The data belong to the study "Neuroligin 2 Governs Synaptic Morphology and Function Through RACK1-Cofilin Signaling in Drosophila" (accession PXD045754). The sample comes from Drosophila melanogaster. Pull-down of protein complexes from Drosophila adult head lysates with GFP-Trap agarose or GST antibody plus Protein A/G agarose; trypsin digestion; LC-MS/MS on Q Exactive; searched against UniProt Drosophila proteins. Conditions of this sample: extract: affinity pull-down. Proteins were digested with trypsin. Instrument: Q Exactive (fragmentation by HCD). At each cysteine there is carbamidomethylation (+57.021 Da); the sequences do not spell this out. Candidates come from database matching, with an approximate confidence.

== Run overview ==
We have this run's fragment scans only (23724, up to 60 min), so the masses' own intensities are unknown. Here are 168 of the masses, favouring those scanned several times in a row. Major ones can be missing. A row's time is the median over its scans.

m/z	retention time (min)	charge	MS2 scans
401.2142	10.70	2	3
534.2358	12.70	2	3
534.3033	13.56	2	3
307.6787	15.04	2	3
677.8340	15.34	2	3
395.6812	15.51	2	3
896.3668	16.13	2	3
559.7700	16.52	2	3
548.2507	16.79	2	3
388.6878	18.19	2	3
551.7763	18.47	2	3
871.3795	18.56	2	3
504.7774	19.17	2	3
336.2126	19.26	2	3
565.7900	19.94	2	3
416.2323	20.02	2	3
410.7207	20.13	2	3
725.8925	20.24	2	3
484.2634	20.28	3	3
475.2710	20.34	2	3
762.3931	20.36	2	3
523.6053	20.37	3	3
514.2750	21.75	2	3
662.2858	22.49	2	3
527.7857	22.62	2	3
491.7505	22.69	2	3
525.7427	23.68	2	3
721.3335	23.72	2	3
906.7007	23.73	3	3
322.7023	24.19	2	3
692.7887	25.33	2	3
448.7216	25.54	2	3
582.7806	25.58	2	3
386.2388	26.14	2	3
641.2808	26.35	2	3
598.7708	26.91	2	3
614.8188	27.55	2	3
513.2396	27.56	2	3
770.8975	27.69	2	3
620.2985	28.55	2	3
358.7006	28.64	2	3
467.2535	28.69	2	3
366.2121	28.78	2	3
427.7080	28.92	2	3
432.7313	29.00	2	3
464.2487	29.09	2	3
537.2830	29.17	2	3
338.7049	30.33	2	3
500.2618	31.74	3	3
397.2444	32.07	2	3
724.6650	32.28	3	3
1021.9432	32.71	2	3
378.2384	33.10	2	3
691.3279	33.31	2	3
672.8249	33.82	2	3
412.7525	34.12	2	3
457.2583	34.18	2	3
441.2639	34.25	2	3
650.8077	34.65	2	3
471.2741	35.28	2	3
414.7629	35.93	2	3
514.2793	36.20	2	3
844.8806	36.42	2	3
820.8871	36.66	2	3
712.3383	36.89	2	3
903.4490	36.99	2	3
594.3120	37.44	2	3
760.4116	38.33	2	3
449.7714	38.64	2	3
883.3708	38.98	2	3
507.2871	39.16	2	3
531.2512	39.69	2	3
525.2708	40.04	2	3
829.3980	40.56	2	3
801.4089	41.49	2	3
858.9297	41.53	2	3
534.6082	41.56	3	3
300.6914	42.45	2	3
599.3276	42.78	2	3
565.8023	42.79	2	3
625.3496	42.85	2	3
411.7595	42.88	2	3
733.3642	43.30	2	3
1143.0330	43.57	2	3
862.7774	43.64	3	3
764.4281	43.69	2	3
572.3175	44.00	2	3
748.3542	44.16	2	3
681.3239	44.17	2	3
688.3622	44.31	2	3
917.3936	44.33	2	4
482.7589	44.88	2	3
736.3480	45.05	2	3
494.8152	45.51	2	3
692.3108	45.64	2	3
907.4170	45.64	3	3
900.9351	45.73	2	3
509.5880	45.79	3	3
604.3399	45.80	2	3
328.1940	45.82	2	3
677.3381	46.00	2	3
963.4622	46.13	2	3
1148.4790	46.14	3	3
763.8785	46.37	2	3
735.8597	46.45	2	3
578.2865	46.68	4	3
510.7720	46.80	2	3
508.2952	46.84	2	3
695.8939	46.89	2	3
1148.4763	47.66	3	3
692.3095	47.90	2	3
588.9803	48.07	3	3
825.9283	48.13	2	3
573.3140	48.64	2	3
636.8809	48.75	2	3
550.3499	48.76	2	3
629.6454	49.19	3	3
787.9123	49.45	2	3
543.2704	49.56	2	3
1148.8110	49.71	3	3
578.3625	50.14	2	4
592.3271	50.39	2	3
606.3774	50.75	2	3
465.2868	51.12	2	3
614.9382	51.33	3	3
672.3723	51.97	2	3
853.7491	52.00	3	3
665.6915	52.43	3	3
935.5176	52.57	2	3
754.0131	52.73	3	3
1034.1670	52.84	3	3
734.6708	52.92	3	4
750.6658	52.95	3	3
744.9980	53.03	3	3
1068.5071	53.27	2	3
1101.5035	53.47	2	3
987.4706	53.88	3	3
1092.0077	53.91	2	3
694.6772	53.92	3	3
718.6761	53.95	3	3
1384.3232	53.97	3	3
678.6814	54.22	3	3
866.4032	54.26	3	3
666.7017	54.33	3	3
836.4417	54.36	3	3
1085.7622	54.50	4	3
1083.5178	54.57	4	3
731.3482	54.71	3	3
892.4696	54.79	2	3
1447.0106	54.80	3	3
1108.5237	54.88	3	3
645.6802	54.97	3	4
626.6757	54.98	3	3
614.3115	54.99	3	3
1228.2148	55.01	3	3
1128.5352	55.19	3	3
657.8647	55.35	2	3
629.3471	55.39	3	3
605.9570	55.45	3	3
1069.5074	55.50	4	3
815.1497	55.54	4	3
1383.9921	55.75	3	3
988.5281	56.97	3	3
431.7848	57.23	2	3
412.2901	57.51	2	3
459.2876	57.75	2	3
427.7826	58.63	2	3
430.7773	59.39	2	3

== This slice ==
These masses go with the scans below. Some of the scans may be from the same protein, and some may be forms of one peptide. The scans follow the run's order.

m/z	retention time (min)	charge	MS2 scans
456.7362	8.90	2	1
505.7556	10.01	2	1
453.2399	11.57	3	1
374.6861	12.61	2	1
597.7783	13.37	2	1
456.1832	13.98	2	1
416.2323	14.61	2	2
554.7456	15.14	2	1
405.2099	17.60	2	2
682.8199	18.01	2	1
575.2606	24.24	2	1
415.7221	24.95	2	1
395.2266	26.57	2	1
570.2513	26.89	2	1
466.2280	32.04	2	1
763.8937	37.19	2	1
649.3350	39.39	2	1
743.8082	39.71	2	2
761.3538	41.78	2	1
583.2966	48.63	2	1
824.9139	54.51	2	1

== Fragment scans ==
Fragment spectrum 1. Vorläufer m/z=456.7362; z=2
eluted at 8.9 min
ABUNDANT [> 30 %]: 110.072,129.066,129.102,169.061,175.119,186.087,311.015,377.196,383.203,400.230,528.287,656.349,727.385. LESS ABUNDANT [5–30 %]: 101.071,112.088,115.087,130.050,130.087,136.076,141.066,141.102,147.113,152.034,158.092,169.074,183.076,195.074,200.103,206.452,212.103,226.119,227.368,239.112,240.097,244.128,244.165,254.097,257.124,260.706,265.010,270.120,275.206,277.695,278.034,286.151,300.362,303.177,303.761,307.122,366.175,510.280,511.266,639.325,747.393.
Putative peptide: GQAQQPQR
Estimated confidence: very high
Alternative assignments: nothing close
Protein: Hermes, isoform A (hrm, Q7JWI7)
Annotated peaks: 101.071: imm(Q); 112.088: imm(R-NH3); 158.092: a2; 169.061: b2-NH3; 175.119: y1; 186.087: b2; 200.103: internal-QA; 226.119: internal-QP; 239.112: b3-H2O; 240.097: b3-NH3; 257.124: b3; 286.151: y2-NH3; 303.177: y2; 383.203: y3-NH3; 400.230: y3; 510.280: y4-H2O; 511.266: y4-NH3; 528.287: y4; 639.325: y5-NH3; 656.349: y5; 727.385: y6

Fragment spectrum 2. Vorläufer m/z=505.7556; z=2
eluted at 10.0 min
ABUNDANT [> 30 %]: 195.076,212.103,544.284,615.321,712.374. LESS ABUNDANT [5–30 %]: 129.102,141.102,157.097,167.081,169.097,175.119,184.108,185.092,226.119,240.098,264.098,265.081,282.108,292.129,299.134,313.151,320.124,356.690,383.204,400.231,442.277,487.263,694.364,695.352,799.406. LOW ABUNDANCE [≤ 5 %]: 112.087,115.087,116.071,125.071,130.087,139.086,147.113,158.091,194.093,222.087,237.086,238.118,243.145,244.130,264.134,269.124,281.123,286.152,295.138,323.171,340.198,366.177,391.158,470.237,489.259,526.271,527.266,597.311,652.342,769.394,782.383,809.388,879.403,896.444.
Putative peptide: NPSPAGSPQR
Estimated confidence: very high
Alternative assignments: nothing close
Protein: Proline dehydrogenase 1, mitochondrial (slgA, Q04499)
Annotated peaks: 112.087: imm(R-NH3); 141.102: internal-PA-CO; 157.097: internal-PS-CO; 158.091: y1-NH3; 167.081: internal-PS-H2O; 169.097: internal-PA; 175.119: y1; 184.108: a2; 185.092: internal-PS; 194.093: b2-H2O; 195.076: b2-NH3; 212.103: b2; 226.119: internal-PQ; 264.134: y5-NH3^2; 281.123: b3-H2O; 282.108: b3-NH3; 286.152: y2-NH3; 295.138: internal-SPQ-H2O; 299.134: b3; 313.151: internal-SPQ; 356.690: y7^2; 383.204: y3-NH3; 400.231: y3; 470.237: y4-NH3; 487.263: y4; 526.271: y5-H2O; 544.284: y5; 597.311: y6-H2O; 615.321: y6; 694.364: y7-H2O; 695.352: y7-NH3; 712.374: y7; 782.383: y8-NH3; 799.406: y8

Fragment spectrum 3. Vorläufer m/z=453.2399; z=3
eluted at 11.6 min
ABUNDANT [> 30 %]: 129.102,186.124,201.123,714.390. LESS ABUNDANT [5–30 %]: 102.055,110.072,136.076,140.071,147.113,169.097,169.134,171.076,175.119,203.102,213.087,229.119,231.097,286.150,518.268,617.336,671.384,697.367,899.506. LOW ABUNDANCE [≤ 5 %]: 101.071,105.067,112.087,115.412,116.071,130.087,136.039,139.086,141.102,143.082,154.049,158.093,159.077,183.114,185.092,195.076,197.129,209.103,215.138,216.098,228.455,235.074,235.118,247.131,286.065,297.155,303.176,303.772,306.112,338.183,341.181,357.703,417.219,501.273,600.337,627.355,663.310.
Putative peptide: VETEGKPVTNQR
Estimated confidence: very high
Alternative assignments: nothing close
Protein: Bleomycin hydrolase (Dmel\CG1440, X2JEJ0)
Annotated peaks: 101.071: imm(Q); 102.055: imm(E); 112.087: imm(R-NH3); 158.093: y1-NH3; 169.134: internal-PV-CO; 175.119: y1; 186.124: internal-GK; 197.129: internal-PV; 201.123: a2; 203.102: internal-ET-CO; 213.087: internal-ET-H2O; 216.098: internal-TN; 229.119: b2; 231.097: internal-ET; 286.150: y2-NH3; 303.176: y2; 417.219: y3; 518.268: y4; 617.336: y5; 697.367: y6-NH3; 714.390: y6; 899.506: y8

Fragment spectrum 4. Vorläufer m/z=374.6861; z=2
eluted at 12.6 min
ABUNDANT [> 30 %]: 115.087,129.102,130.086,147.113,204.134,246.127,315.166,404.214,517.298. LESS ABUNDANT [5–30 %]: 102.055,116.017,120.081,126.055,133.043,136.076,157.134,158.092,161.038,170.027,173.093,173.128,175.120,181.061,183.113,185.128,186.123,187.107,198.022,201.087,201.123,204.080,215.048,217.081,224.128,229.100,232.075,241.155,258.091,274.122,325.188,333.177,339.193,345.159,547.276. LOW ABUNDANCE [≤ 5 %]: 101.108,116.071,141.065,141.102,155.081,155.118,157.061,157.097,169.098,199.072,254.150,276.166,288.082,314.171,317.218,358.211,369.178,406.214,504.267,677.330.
Putative peptide: ACLAEGK
Estimated confidence: very high
Alternative assignments: nothing close
Protein: NADH dehydrogenase [ubiquinone] 1 alpha subcomplex subunit 8 (CG3683-RA, B3DML8)
Annotated peaks: 101.108: imm(K); 102.055: imm(E); 129.102: y1-H2O; 130.086: y1-NH3; 133.043: imm(C(cam)); 147.113: y1; 157.134: internal-LA-CO; 173.093: internal-AE-CO; 185.128: internal-LA; 186.123: y2-H2O; 187.107: y2-NH3; 201.087: internal-AE; 204.080: a2; 204.134: y2; 232.075: b2; 246.127: internal-CL-CO; 274.122: internal-CL; 314.171: internal-LAE; 315.166: y3-H2O; 333.177: y3; 345.159: b3; 404.214: y4; 517.298: y5; 677.330: y6

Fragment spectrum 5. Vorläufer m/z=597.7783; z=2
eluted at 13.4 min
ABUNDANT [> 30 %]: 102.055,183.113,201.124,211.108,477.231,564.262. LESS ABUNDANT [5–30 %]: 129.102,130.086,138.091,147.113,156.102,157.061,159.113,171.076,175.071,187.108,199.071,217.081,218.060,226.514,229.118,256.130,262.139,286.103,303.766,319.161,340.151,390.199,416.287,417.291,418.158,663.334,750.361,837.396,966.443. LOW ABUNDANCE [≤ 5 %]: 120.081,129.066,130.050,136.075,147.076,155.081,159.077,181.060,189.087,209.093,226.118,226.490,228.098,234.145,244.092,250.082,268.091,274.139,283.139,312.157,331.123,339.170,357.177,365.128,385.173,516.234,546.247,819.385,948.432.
Putative peptide: EVESSVSSAGDK
Estimated confidence: very high
Alternative assignments: nothing close
Protein: Proline dehydrogenase 1, mitochondrial (slgA, Q04499)
Annotated peaks: 102.055: a1; 129.066: internal-AG; 129.102: y1-H2O; 130.086: y1-NH3; 147.076: internal-SS-CO; 147.113: y1; 157.061: internal-SS-H2O; 159.077: internal-SA; 159.113: internal-SV-CO; 175.071: internal-SS; 187.108: internal-SV; 189.087: internal-ES-CO; 199.071: internal-ES-H2O; 201.124: a2; 211.108: b2-H2O; 217.081: internal-ES; 229.118: b2; 244.092: internal-AGD; 256.130: internal-SSV-H2O; 262.139: y2; 274.139: internal-SSV; 319.161: y3; 331.123: internal-SAGD; 340.151: b3-H2O; 390.199: y4; 477.231: y5; 546.247: y6-H2O; 564.262: y6; 663.334: y7; 750.361: y8; 819.385: y9-H2O; 837.396: y9; 948.432: y10-H2O; 966.443: y10

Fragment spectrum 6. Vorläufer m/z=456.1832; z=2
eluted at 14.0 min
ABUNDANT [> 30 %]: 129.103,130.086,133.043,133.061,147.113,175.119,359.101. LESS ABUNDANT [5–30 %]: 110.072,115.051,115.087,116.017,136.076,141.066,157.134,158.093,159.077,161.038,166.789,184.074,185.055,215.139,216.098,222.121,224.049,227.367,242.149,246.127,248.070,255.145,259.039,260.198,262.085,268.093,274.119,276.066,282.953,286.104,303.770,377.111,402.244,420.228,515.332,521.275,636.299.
Putative peptide: DCDTCIK
Estimated confidence: very high
Alternative assignments: nothing close
Protein: Stress-induced-phosphoprotein 1 (Stip1, Q9VPN5)
Annotated peaks: 129.103: y1-H2O; 130.086: y1-NH3; 133.043: imm(C(cam)); 147.113: y1; 248.070: a2; 260.198: y2; 276.066: b2; 359.101: internal-CDT-H2O; 377.111: internal-CDT; 420.228: y3; 521.275: y4; 636.299: y5

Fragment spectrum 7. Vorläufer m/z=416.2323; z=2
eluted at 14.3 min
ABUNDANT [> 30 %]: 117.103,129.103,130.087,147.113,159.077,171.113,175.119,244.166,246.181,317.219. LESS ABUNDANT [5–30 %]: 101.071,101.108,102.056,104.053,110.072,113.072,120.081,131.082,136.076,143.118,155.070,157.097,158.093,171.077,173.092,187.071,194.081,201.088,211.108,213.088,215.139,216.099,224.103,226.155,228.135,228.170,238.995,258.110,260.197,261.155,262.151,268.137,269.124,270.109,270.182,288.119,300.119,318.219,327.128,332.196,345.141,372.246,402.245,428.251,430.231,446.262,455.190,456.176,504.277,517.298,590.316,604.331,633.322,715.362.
Putative peptide: VQSAEGIK
Estimated confidence: very high
Alternative assignments: nothing close
Protein: Nuclear protein localization protein 4 homolog (Npl4, Q9VBP9)
Annotated peaks: 101.071: imm(Q); 101.108: imm(K); 102.056: imm(E); 129.103: y1-H2O; 130.087: y1-NH3; 147.113: y1; 211.108: b2-NH3; 228.135: b2; 258.110: internal-AEG; 260.197: y2; 270.109: internal-SAE-H2O; 288.119: internal-SAE; 317.219: y3; 345.141: internal-SAEG; 428.251: y4-H2O; 446.262: y4; 517.298: y5; 604.331: y6; 715.362: y7-NH3

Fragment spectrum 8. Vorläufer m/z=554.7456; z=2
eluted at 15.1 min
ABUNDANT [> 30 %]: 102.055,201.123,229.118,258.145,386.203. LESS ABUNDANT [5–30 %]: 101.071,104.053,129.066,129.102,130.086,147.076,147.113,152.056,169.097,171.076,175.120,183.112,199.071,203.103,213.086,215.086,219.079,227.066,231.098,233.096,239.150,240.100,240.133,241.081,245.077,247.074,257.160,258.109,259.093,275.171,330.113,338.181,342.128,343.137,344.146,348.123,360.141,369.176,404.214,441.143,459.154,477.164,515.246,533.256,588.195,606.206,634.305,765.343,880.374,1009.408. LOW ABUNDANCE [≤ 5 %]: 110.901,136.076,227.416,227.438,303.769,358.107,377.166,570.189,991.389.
Putative peptide: VEDMTEEQK
Estimated confidence: very high
Alternative assignments: nothing close
Protein: Stress-induced-phosphoprotein 1 (Stip1, Q9VPN5)
Annotated peaks: 101.071: imm(Q); 102.055: imm(E); 104.053: imm(M); 129.102: y1-H2O; 130.086: y1-NH3; 147.113: y1; 201.123: a2; 203.103: internal-TE-CO; 213.086: internal-TE-H2O; 215.086: internal-MT-H2O; 219.079: internal-DM-CO; 227.066: internal-ED-H2O; 229.118: b2; 231.098: internal-TE; 233.096: internal-MT; 240.100: internal-EQ-H2O; 241.081: internal-EE-H2O; 245.077: internal-ED; 247.074: internal-DM; 257.160: y2-H2O; 258.109: internal-EQ; 258.145: y2-NH3; 259.093: internal-EE; 275.171: y2; 330.113: internal-DMT-H2O; 342.128: internal-TEE-H2O; 344.146: b3; 348.123: internal-DMT; 360.141: internal-TEE; 386.203: y3-H2O; 404.214: y3; 477.164: internal-EDMT; 515.246: y4-H2O; 533.256: y4; 634.305: y5; 765.343: y6; 880.374: y7; 991.389: y8-H2O; 1009.408: y8

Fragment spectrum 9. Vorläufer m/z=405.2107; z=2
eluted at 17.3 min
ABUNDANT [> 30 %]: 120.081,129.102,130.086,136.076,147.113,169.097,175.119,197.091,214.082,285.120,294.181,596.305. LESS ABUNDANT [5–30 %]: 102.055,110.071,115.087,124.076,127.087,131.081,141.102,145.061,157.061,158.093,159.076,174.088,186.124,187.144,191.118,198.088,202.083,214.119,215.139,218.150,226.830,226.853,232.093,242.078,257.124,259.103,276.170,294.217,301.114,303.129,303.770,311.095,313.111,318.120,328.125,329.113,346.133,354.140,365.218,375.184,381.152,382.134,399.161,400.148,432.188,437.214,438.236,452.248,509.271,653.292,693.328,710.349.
Putative peptide: VNSGSAFK
Estimated confidence: very high
Alternative assignments: nothing close
Protein: long-chain-fatty-acid--CoA ligase (Acsl, A0A0B4KFE4)
Annotated peaks: 120.081: imm(F); 129.102: y1-H2O; 130.086: y1-NH3; 147.113: y1; 186.124: a2; 197.091: b2-NH3; 214.082: internal-SGS-H2O; 214.119: b2; 232.093: internal-SGS; 259.103: internal-NSG; 276.170: y2-H2O; 294.181: y2; 303.129: internal-SGSA; 346.133: internal-NSGS; 365.218: y3; 452.248: y4; 509.271: y5; 596.305: y6; 710.349: y7

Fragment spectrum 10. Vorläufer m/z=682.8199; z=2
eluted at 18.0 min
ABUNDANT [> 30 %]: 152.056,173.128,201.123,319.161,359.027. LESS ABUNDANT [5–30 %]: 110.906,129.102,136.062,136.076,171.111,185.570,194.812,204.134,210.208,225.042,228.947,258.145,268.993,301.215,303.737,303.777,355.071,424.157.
Putative peptide: SLGANSSTDNVDGK
Estimated confidence: low
Alternative assignments: nothing close
Protein: Protein peanut (pnut, P40797), if the peptide is right
Annotated peaks: 129.102: y1-H2O; 173.128: a2; 201.123: b2; 204.134: y2; 258.145: b3; 319.161: y3

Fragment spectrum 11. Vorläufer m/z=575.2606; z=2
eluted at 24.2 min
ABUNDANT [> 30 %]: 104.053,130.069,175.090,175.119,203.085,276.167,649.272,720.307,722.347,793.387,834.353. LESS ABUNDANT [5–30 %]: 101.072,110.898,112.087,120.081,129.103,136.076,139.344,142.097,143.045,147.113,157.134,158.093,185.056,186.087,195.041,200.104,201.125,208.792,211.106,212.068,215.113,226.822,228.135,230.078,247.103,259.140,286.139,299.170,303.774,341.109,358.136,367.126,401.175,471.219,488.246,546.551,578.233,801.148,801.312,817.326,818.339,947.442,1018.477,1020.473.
Putative peptide: MAINAACNER
Estimated confidence: very high
Alternative assignments: nothing close
Protein: Ubiquitin-like modifier-activating enzyme 5 (Uba5, Q9VYY3)
Annotated peaks: 104.053: imm(M); 112.087: imm(R-NH3); 158.093: y1-NH3; 175.090: a2; 175.119: y1; 186.087: internal-NA; 203.085: b2; 228.135: internal-IN; 299.170: internal-AIN; 401.175: y3-NH3; 578.233: y4; 649.272: y5; 720.307: y6; 817.326: y7-NH3; 834.353: y7; 947.442: y8; 1018.477: y9
Looks chimeric with: DNQAFSPDTR (2+), giving 230.078: b2; 276.167: y2; 358.136: b3; 488.246: y4; 722.347: y6; 793.387: y7

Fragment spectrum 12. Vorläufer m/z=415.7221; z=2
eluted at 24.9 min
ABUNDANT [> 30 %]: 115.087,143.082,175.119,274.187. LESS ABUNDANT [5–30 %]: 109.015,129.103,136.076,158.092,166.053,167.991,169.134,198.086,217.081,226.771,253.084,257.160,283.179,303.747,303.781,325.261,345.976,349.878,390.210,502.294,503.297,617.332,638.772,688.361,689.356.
Putative peptide: AAADLDVR
Estimated confidence: very high
Alternative assignments: nothing close
Protein: Proline dehydrogenase 1, mitochondrial (slgA, Q04499)
Annotated peaks: 115.087: a2; 143.082: b2; 158.092: y1-NH3; 175.119: y1; 257.160: y2-NH3; 274.187: y2; 502.294: y4; 688.361: y6

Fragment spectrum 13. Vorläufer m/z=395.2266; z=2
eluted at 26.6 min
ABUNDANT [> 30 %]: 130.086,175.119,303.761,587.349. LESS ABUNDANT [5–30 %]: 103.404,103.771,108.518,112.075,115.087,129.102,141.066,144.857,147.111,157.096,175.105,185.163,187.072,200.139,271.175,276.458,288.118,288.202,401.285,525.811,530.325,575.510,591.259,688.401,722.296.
Putative peptide: TTGELIR
Estimated confidence: very high
Alternative assignments: nothing close
Protein: Proline dehydrogenase 1, mitochondrial (slgA, Q04499)
Annotated peaks: 175.105: a2; 175.119: y1; 271.175: y2-NH3; 288.118: internal-TGE; 288.202: y2; 401.285: y3; 530.325: y4; 587.349: y5; 688.401: y6

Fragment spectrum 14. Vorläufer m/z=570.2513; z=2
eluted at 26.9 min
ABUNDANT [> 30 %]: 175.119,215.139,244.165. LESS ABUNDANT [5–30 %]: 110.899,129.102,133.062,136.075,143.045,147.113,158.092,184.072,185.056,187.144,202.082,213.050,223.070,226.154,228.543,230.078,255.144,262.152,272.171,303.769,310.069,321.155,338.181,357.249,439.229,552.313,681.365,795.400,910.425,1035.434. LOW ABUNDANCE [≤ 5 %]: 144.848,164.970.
Putative peptide: NDDNELTYR
Estimated confidence: very high
Alternative assignments: nothing close
Protein: long-chain-fatty-acid--CoA ligase (Acsl, A0A0B4KFE4)
Annotated peaks: 136.075: imm(Y); 158.092: y1-NH3; 175.119: y1; 202.082: a2; 213.050: b2-NH3; 230.078: b2; 321.155: y2-NH3; 338.181: y2; 439.229: y3; 552.313: y4; 681.365: y5; 795.400: y6; 910.425: y7

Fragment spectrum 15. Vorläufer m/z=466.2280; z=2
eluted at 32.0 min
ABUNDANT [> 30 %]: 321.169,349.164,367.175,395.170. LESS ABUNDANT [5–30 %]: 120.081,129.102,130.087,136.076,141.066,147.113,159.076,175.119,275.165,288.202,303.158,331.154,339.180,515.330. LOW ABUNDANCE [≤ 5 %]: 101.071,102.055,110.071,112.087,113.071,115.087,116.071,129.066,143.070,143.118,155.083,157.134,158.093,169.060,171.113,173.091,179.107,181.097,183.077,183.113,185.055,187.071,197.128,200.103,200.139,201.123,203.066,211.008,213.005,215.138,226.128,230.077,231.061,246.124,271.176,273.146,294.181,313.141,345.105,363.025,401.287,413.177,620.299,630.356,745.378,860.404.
Putative peptide: ADDDNLLR
Estimated confidence: high
Alternative assignments: nothing close
Protein: Ubiquitin-conjugating enzyme E2-18 kDa (Ubc10, Q7K738)
Annotated peaks: 112.087: imm(R-NH3); 158.093: y1-NH3; 159.076: a2; 169.060: b2-H2O; 175.119: y1; 187.071: b2; 271.176: y2-NH3; 288.202: y2; 401.287: y3; 515.330: y4; 630.356: y5; 745.378: y6; 860.404: y7

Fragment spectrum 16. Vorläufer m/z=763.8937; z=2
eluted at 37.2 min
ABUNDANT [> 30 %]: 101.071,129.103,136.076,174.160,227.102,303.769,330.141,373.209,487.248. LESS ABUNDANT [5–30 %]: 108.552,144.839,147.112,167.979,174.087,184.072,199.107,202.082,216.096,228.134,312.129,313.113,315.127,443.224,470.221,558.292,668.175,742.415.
Putative peptide: NSQLVQDAIANPEK
Estimated confidence: very high
Alternative assignments: nothing close
Protein: alpha-glucosidase (CD98hc, A0A0B4KGE4)
Annotated peaks: 101.071: imm(Q); 129.103: y1-H2O; 147.112: y1; 174.087: a2; 184.072: b2-H2O; 199.107: internal-PE-CO; 202.082: b2; 216.096: internal-SQ; 227.102: internal-PE; 228.134: internal-VQ; 312.129: b3-H2O; 313.113: b3-NH3; 315.127: internal-QDA; 330.141: b3; 373.209: y3; 443.224: b4; 470.221: y4-NH3; 487.248: y4; 558.292: y5; 742.415: y7

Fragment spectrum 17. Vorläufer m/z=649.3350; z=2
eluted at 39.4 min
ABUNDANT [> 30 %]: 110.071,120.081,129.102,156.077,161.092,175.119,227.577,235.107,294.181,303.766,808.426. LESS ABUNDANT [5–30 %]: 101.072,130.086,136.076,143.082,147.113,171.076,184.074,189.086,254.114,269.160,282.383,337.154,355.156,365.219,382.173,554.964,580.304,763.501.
Putative peptide: TSTTVLDSQAFK
Estimated confidence: very high
Alternative assignments: nothing close
Protein: Nuclear protein localization protein 4 homolog (Npl4, Q9VBP9)
Annotated peaks: 101.072: imm(Q); 120.081: imm(F); 129.102: y1-H2O; 130.086: y1-NH3; 147.113: y1; 161.092: a2; 171.076: b2-H2O; 189.086: b2; 294.181: y2; 365.219: y3; 580.304: y5; 808.426: y7

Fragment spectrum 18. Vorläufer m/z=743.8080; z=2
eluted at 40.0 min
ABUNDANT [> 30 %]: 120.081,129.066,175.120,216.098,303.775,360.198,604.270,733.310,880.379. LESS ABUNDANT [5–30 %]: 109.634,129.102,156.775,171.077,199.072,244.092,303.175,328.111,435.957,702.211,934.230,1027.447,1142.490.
Putative peptide: TNEDFFEEDGQR
Estimated confidence: very high
Alternative assignments: nothing close
Protein: long-chain-fatty-acid--CoA ligase (Acsl, A0A0B4KFE4)
Annotated peaks: 120.081: imm(F); 175.120: y1; 199.072: b2-NH3; 216.098: b2; 244.092: internal-NE; 303.175: y2; 328.111: b3-NH3; 360.198: y3; 604.270: y5; 733.310: y6; 880.379: y7; 1027.447: y8; 1142.490: y9

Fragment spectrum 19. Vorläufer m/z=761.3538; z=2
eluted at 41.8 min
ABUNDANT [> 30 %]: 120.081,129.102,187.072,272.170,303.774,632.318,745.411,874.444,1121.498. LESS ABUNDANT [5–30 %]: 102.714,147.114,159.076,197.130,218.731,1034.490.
Putative peptide: GELTSCEICSLPR
Estimated confidence: very high
Alternative assignments: nothing close
Protein: Nuclear protein localization protein 4 homolog (Npl4, Q9VBP9)
Annotated peaks: 159.076: a2; 187.072: b2; 272.170: y2; 632.318: y5; 745.411: y6; 874.444: y7; 1034.490: y8; 1121.498: y9

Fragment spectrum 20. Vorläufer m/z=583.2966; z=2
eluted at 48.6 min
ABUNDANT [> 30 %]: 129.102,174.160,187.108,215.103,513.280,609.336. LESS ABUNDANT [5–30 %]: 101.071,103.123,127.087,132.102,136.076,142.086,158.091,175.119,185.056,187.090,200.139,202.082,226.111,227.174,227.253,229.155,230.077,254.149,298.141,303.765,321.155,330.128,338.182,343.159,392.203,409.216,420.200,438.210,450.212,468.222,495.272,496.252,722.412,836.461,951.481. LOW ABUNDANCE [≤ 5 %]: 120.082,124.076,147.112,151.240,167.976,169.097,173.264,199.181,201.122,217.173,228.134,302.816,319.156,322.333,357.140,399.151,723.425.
Putative peptide: DVDNIISAYR
Estimated confidence: very high
Alternative assignments: nothing close
Protein: Pyruvate dehydrogenase E1 component subunit alpha (Pdha1, Q7KVX1)
Annotated peaks: 136.076: imm(Y); 158.091: y1-NH3; 175.119: y1; 187.108: a2; 199.181: internal-II-CO; 200.139: internal-NI-CO; 201.122: internal-IS; 202.082: internal-DN-CO; 215.103: b2; 227.174: internal-II; 228.134: internal-NI; 230.077: internal-DN; 321.155: y2-NH3; 330.128: b3; 338.182: y2; 343.159: internal-DNI; 409.216: y3; 496.252: y4; 609.336: y5; 722.412: y6; 836.461: y7; 951.481: y8

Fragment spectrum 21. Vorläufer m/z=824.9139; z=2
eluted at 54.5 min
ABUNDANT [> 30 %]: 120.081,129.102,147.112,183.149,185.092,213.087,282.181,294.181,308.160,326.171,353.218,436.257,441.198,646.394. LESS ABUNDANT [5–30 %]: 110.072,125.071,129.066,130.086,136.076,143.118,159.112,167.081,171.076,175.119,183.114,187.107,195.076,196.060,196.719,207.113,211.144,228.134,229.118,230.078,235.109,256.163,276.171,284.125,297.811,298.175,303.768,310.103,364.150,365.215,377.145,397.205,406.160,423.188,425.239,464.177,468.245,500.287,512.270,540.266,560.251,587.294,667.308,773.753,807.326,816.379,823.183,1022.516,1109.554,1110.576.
Putative peptide: DPLDVSFNDPIAAFK
Estimated confidence: very high
Alternative assignments: nothing close
Protein: Proline dehydrogenase 1, mitochondrial (slgA, Q04499)
Annotated peaks: 120.081: imm(F); 129.102: y1-H2O; 130.086: y1-NH3; 147.112: y1; 159.112: internal-VS-CO; 183.149: internal-PL-CO; 185.092: a2; 187.107: internal-VS; 195.076: b2-H2O; 207.113: internal-SF-CO; 211.144: internal-PL; 213.087: b2; 229.118: internal-LD; 230.078: internal-ND; 235.109: internal-SF; 276.171: y2-H2O; 282.181: internal-PIA; 294.181: y2; 298.175: a3; 308.160: b3-H2O; 326.171: b3; 353.218: internal-PIAA; 365.215: y3; 377.145: internal-FND; 397.205: internal-DPIA; 423.188: b4-H2O; 425.239: internal-PLDV; 436.257: y4; 441.198: b4; 464.177: internal-SFND; 500.287: internal-PIAAF; 512.270: a5; 540.266: b5; 646.394: y6; 1022.516: y9; 1109.554: y10

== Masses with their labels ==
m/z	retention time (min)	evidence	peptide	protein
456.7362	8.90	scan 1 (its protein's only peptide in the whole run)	GQAQQPQR	hrm (rests on one peptide)
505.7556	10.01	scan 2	NPSPAGSPQR	slgA
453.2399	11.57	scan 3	VETEGKPVTNQR	Bleomycin hydrolase (X2JEJ0)
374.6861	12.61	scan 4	ACLAEGK	NADH dehydrogenase [ubiquinone] 1 alpha subcomplex subunit 8 (B3DML8)
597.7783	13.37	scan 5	EVESSVSSAGDK	slgA
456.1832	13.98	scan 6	DCDTCIK	Stip1
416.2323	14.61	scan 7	VQSAEGIK	Npl4
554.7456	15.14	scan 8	VEDMTEEQK	Stip1
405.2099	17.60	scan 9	VNSGSAFK	Acsl
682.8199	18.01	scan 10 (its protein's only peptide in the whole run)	SLGANSSTDNVDGK (uncertain)	pnut, if the peptide is right (rests on one peptide)
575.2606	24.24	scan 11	MAINAACNER	Uba5
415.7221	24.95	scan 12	AAADLDVR	slgA
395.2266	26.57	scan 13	TTGELIR	slgA
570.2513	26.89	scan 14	NDDNELTYR	Acsl
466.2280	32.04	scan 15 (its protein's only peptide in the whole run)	ADDDNLLR	Ubc10 (rests on one peptide)
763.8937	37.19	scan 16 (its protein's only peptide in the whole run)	NSQLVQDAIANPEK	CD98hc (rests on one peptide)
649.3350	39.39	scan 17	TSTTVLDSQAFK	Npl4
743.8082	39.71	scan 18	TNEDFFEEDGQR	Acsl
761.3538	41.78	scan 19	GELTSCEICSLPR	Npl4
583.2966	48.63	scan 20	DVDNIISAYR	Pdha1
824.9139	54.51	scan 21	DPLDVSFNDPIAAFK	slgA

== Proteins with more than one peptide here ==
- Scans 2, 5, 12, 13 and 21: 5 peptides of Proline dehydrogenase 1, mitochondrial (slgA, Q04499). These scans cover residues 102-126, 129-135, 222-233 and 437-444 of its 681 residues.
- Scans 6 and 8: 2 peptides of Stress-induced-phosphoprotein 1 (Stip1, Q9VPN5). These scans cover residues 162-170 and 366-372 of its 490 residues.
- Scans 7, 17 and 19: 3 peptides of Nuclear protein localization protein 4 homolog (Npl4, Q9VBP9). These scans cover residues 38-45, 114-125 and 640-652 of its 652 residues.
- Scans 9, 14 and 18: 3 peptides of long-chain-fatty-acid--CoA ligase (Acsl, A0A0B4KFE4). These scans cover residues 72-80, 407-414 and 555-566 of its 728 residues.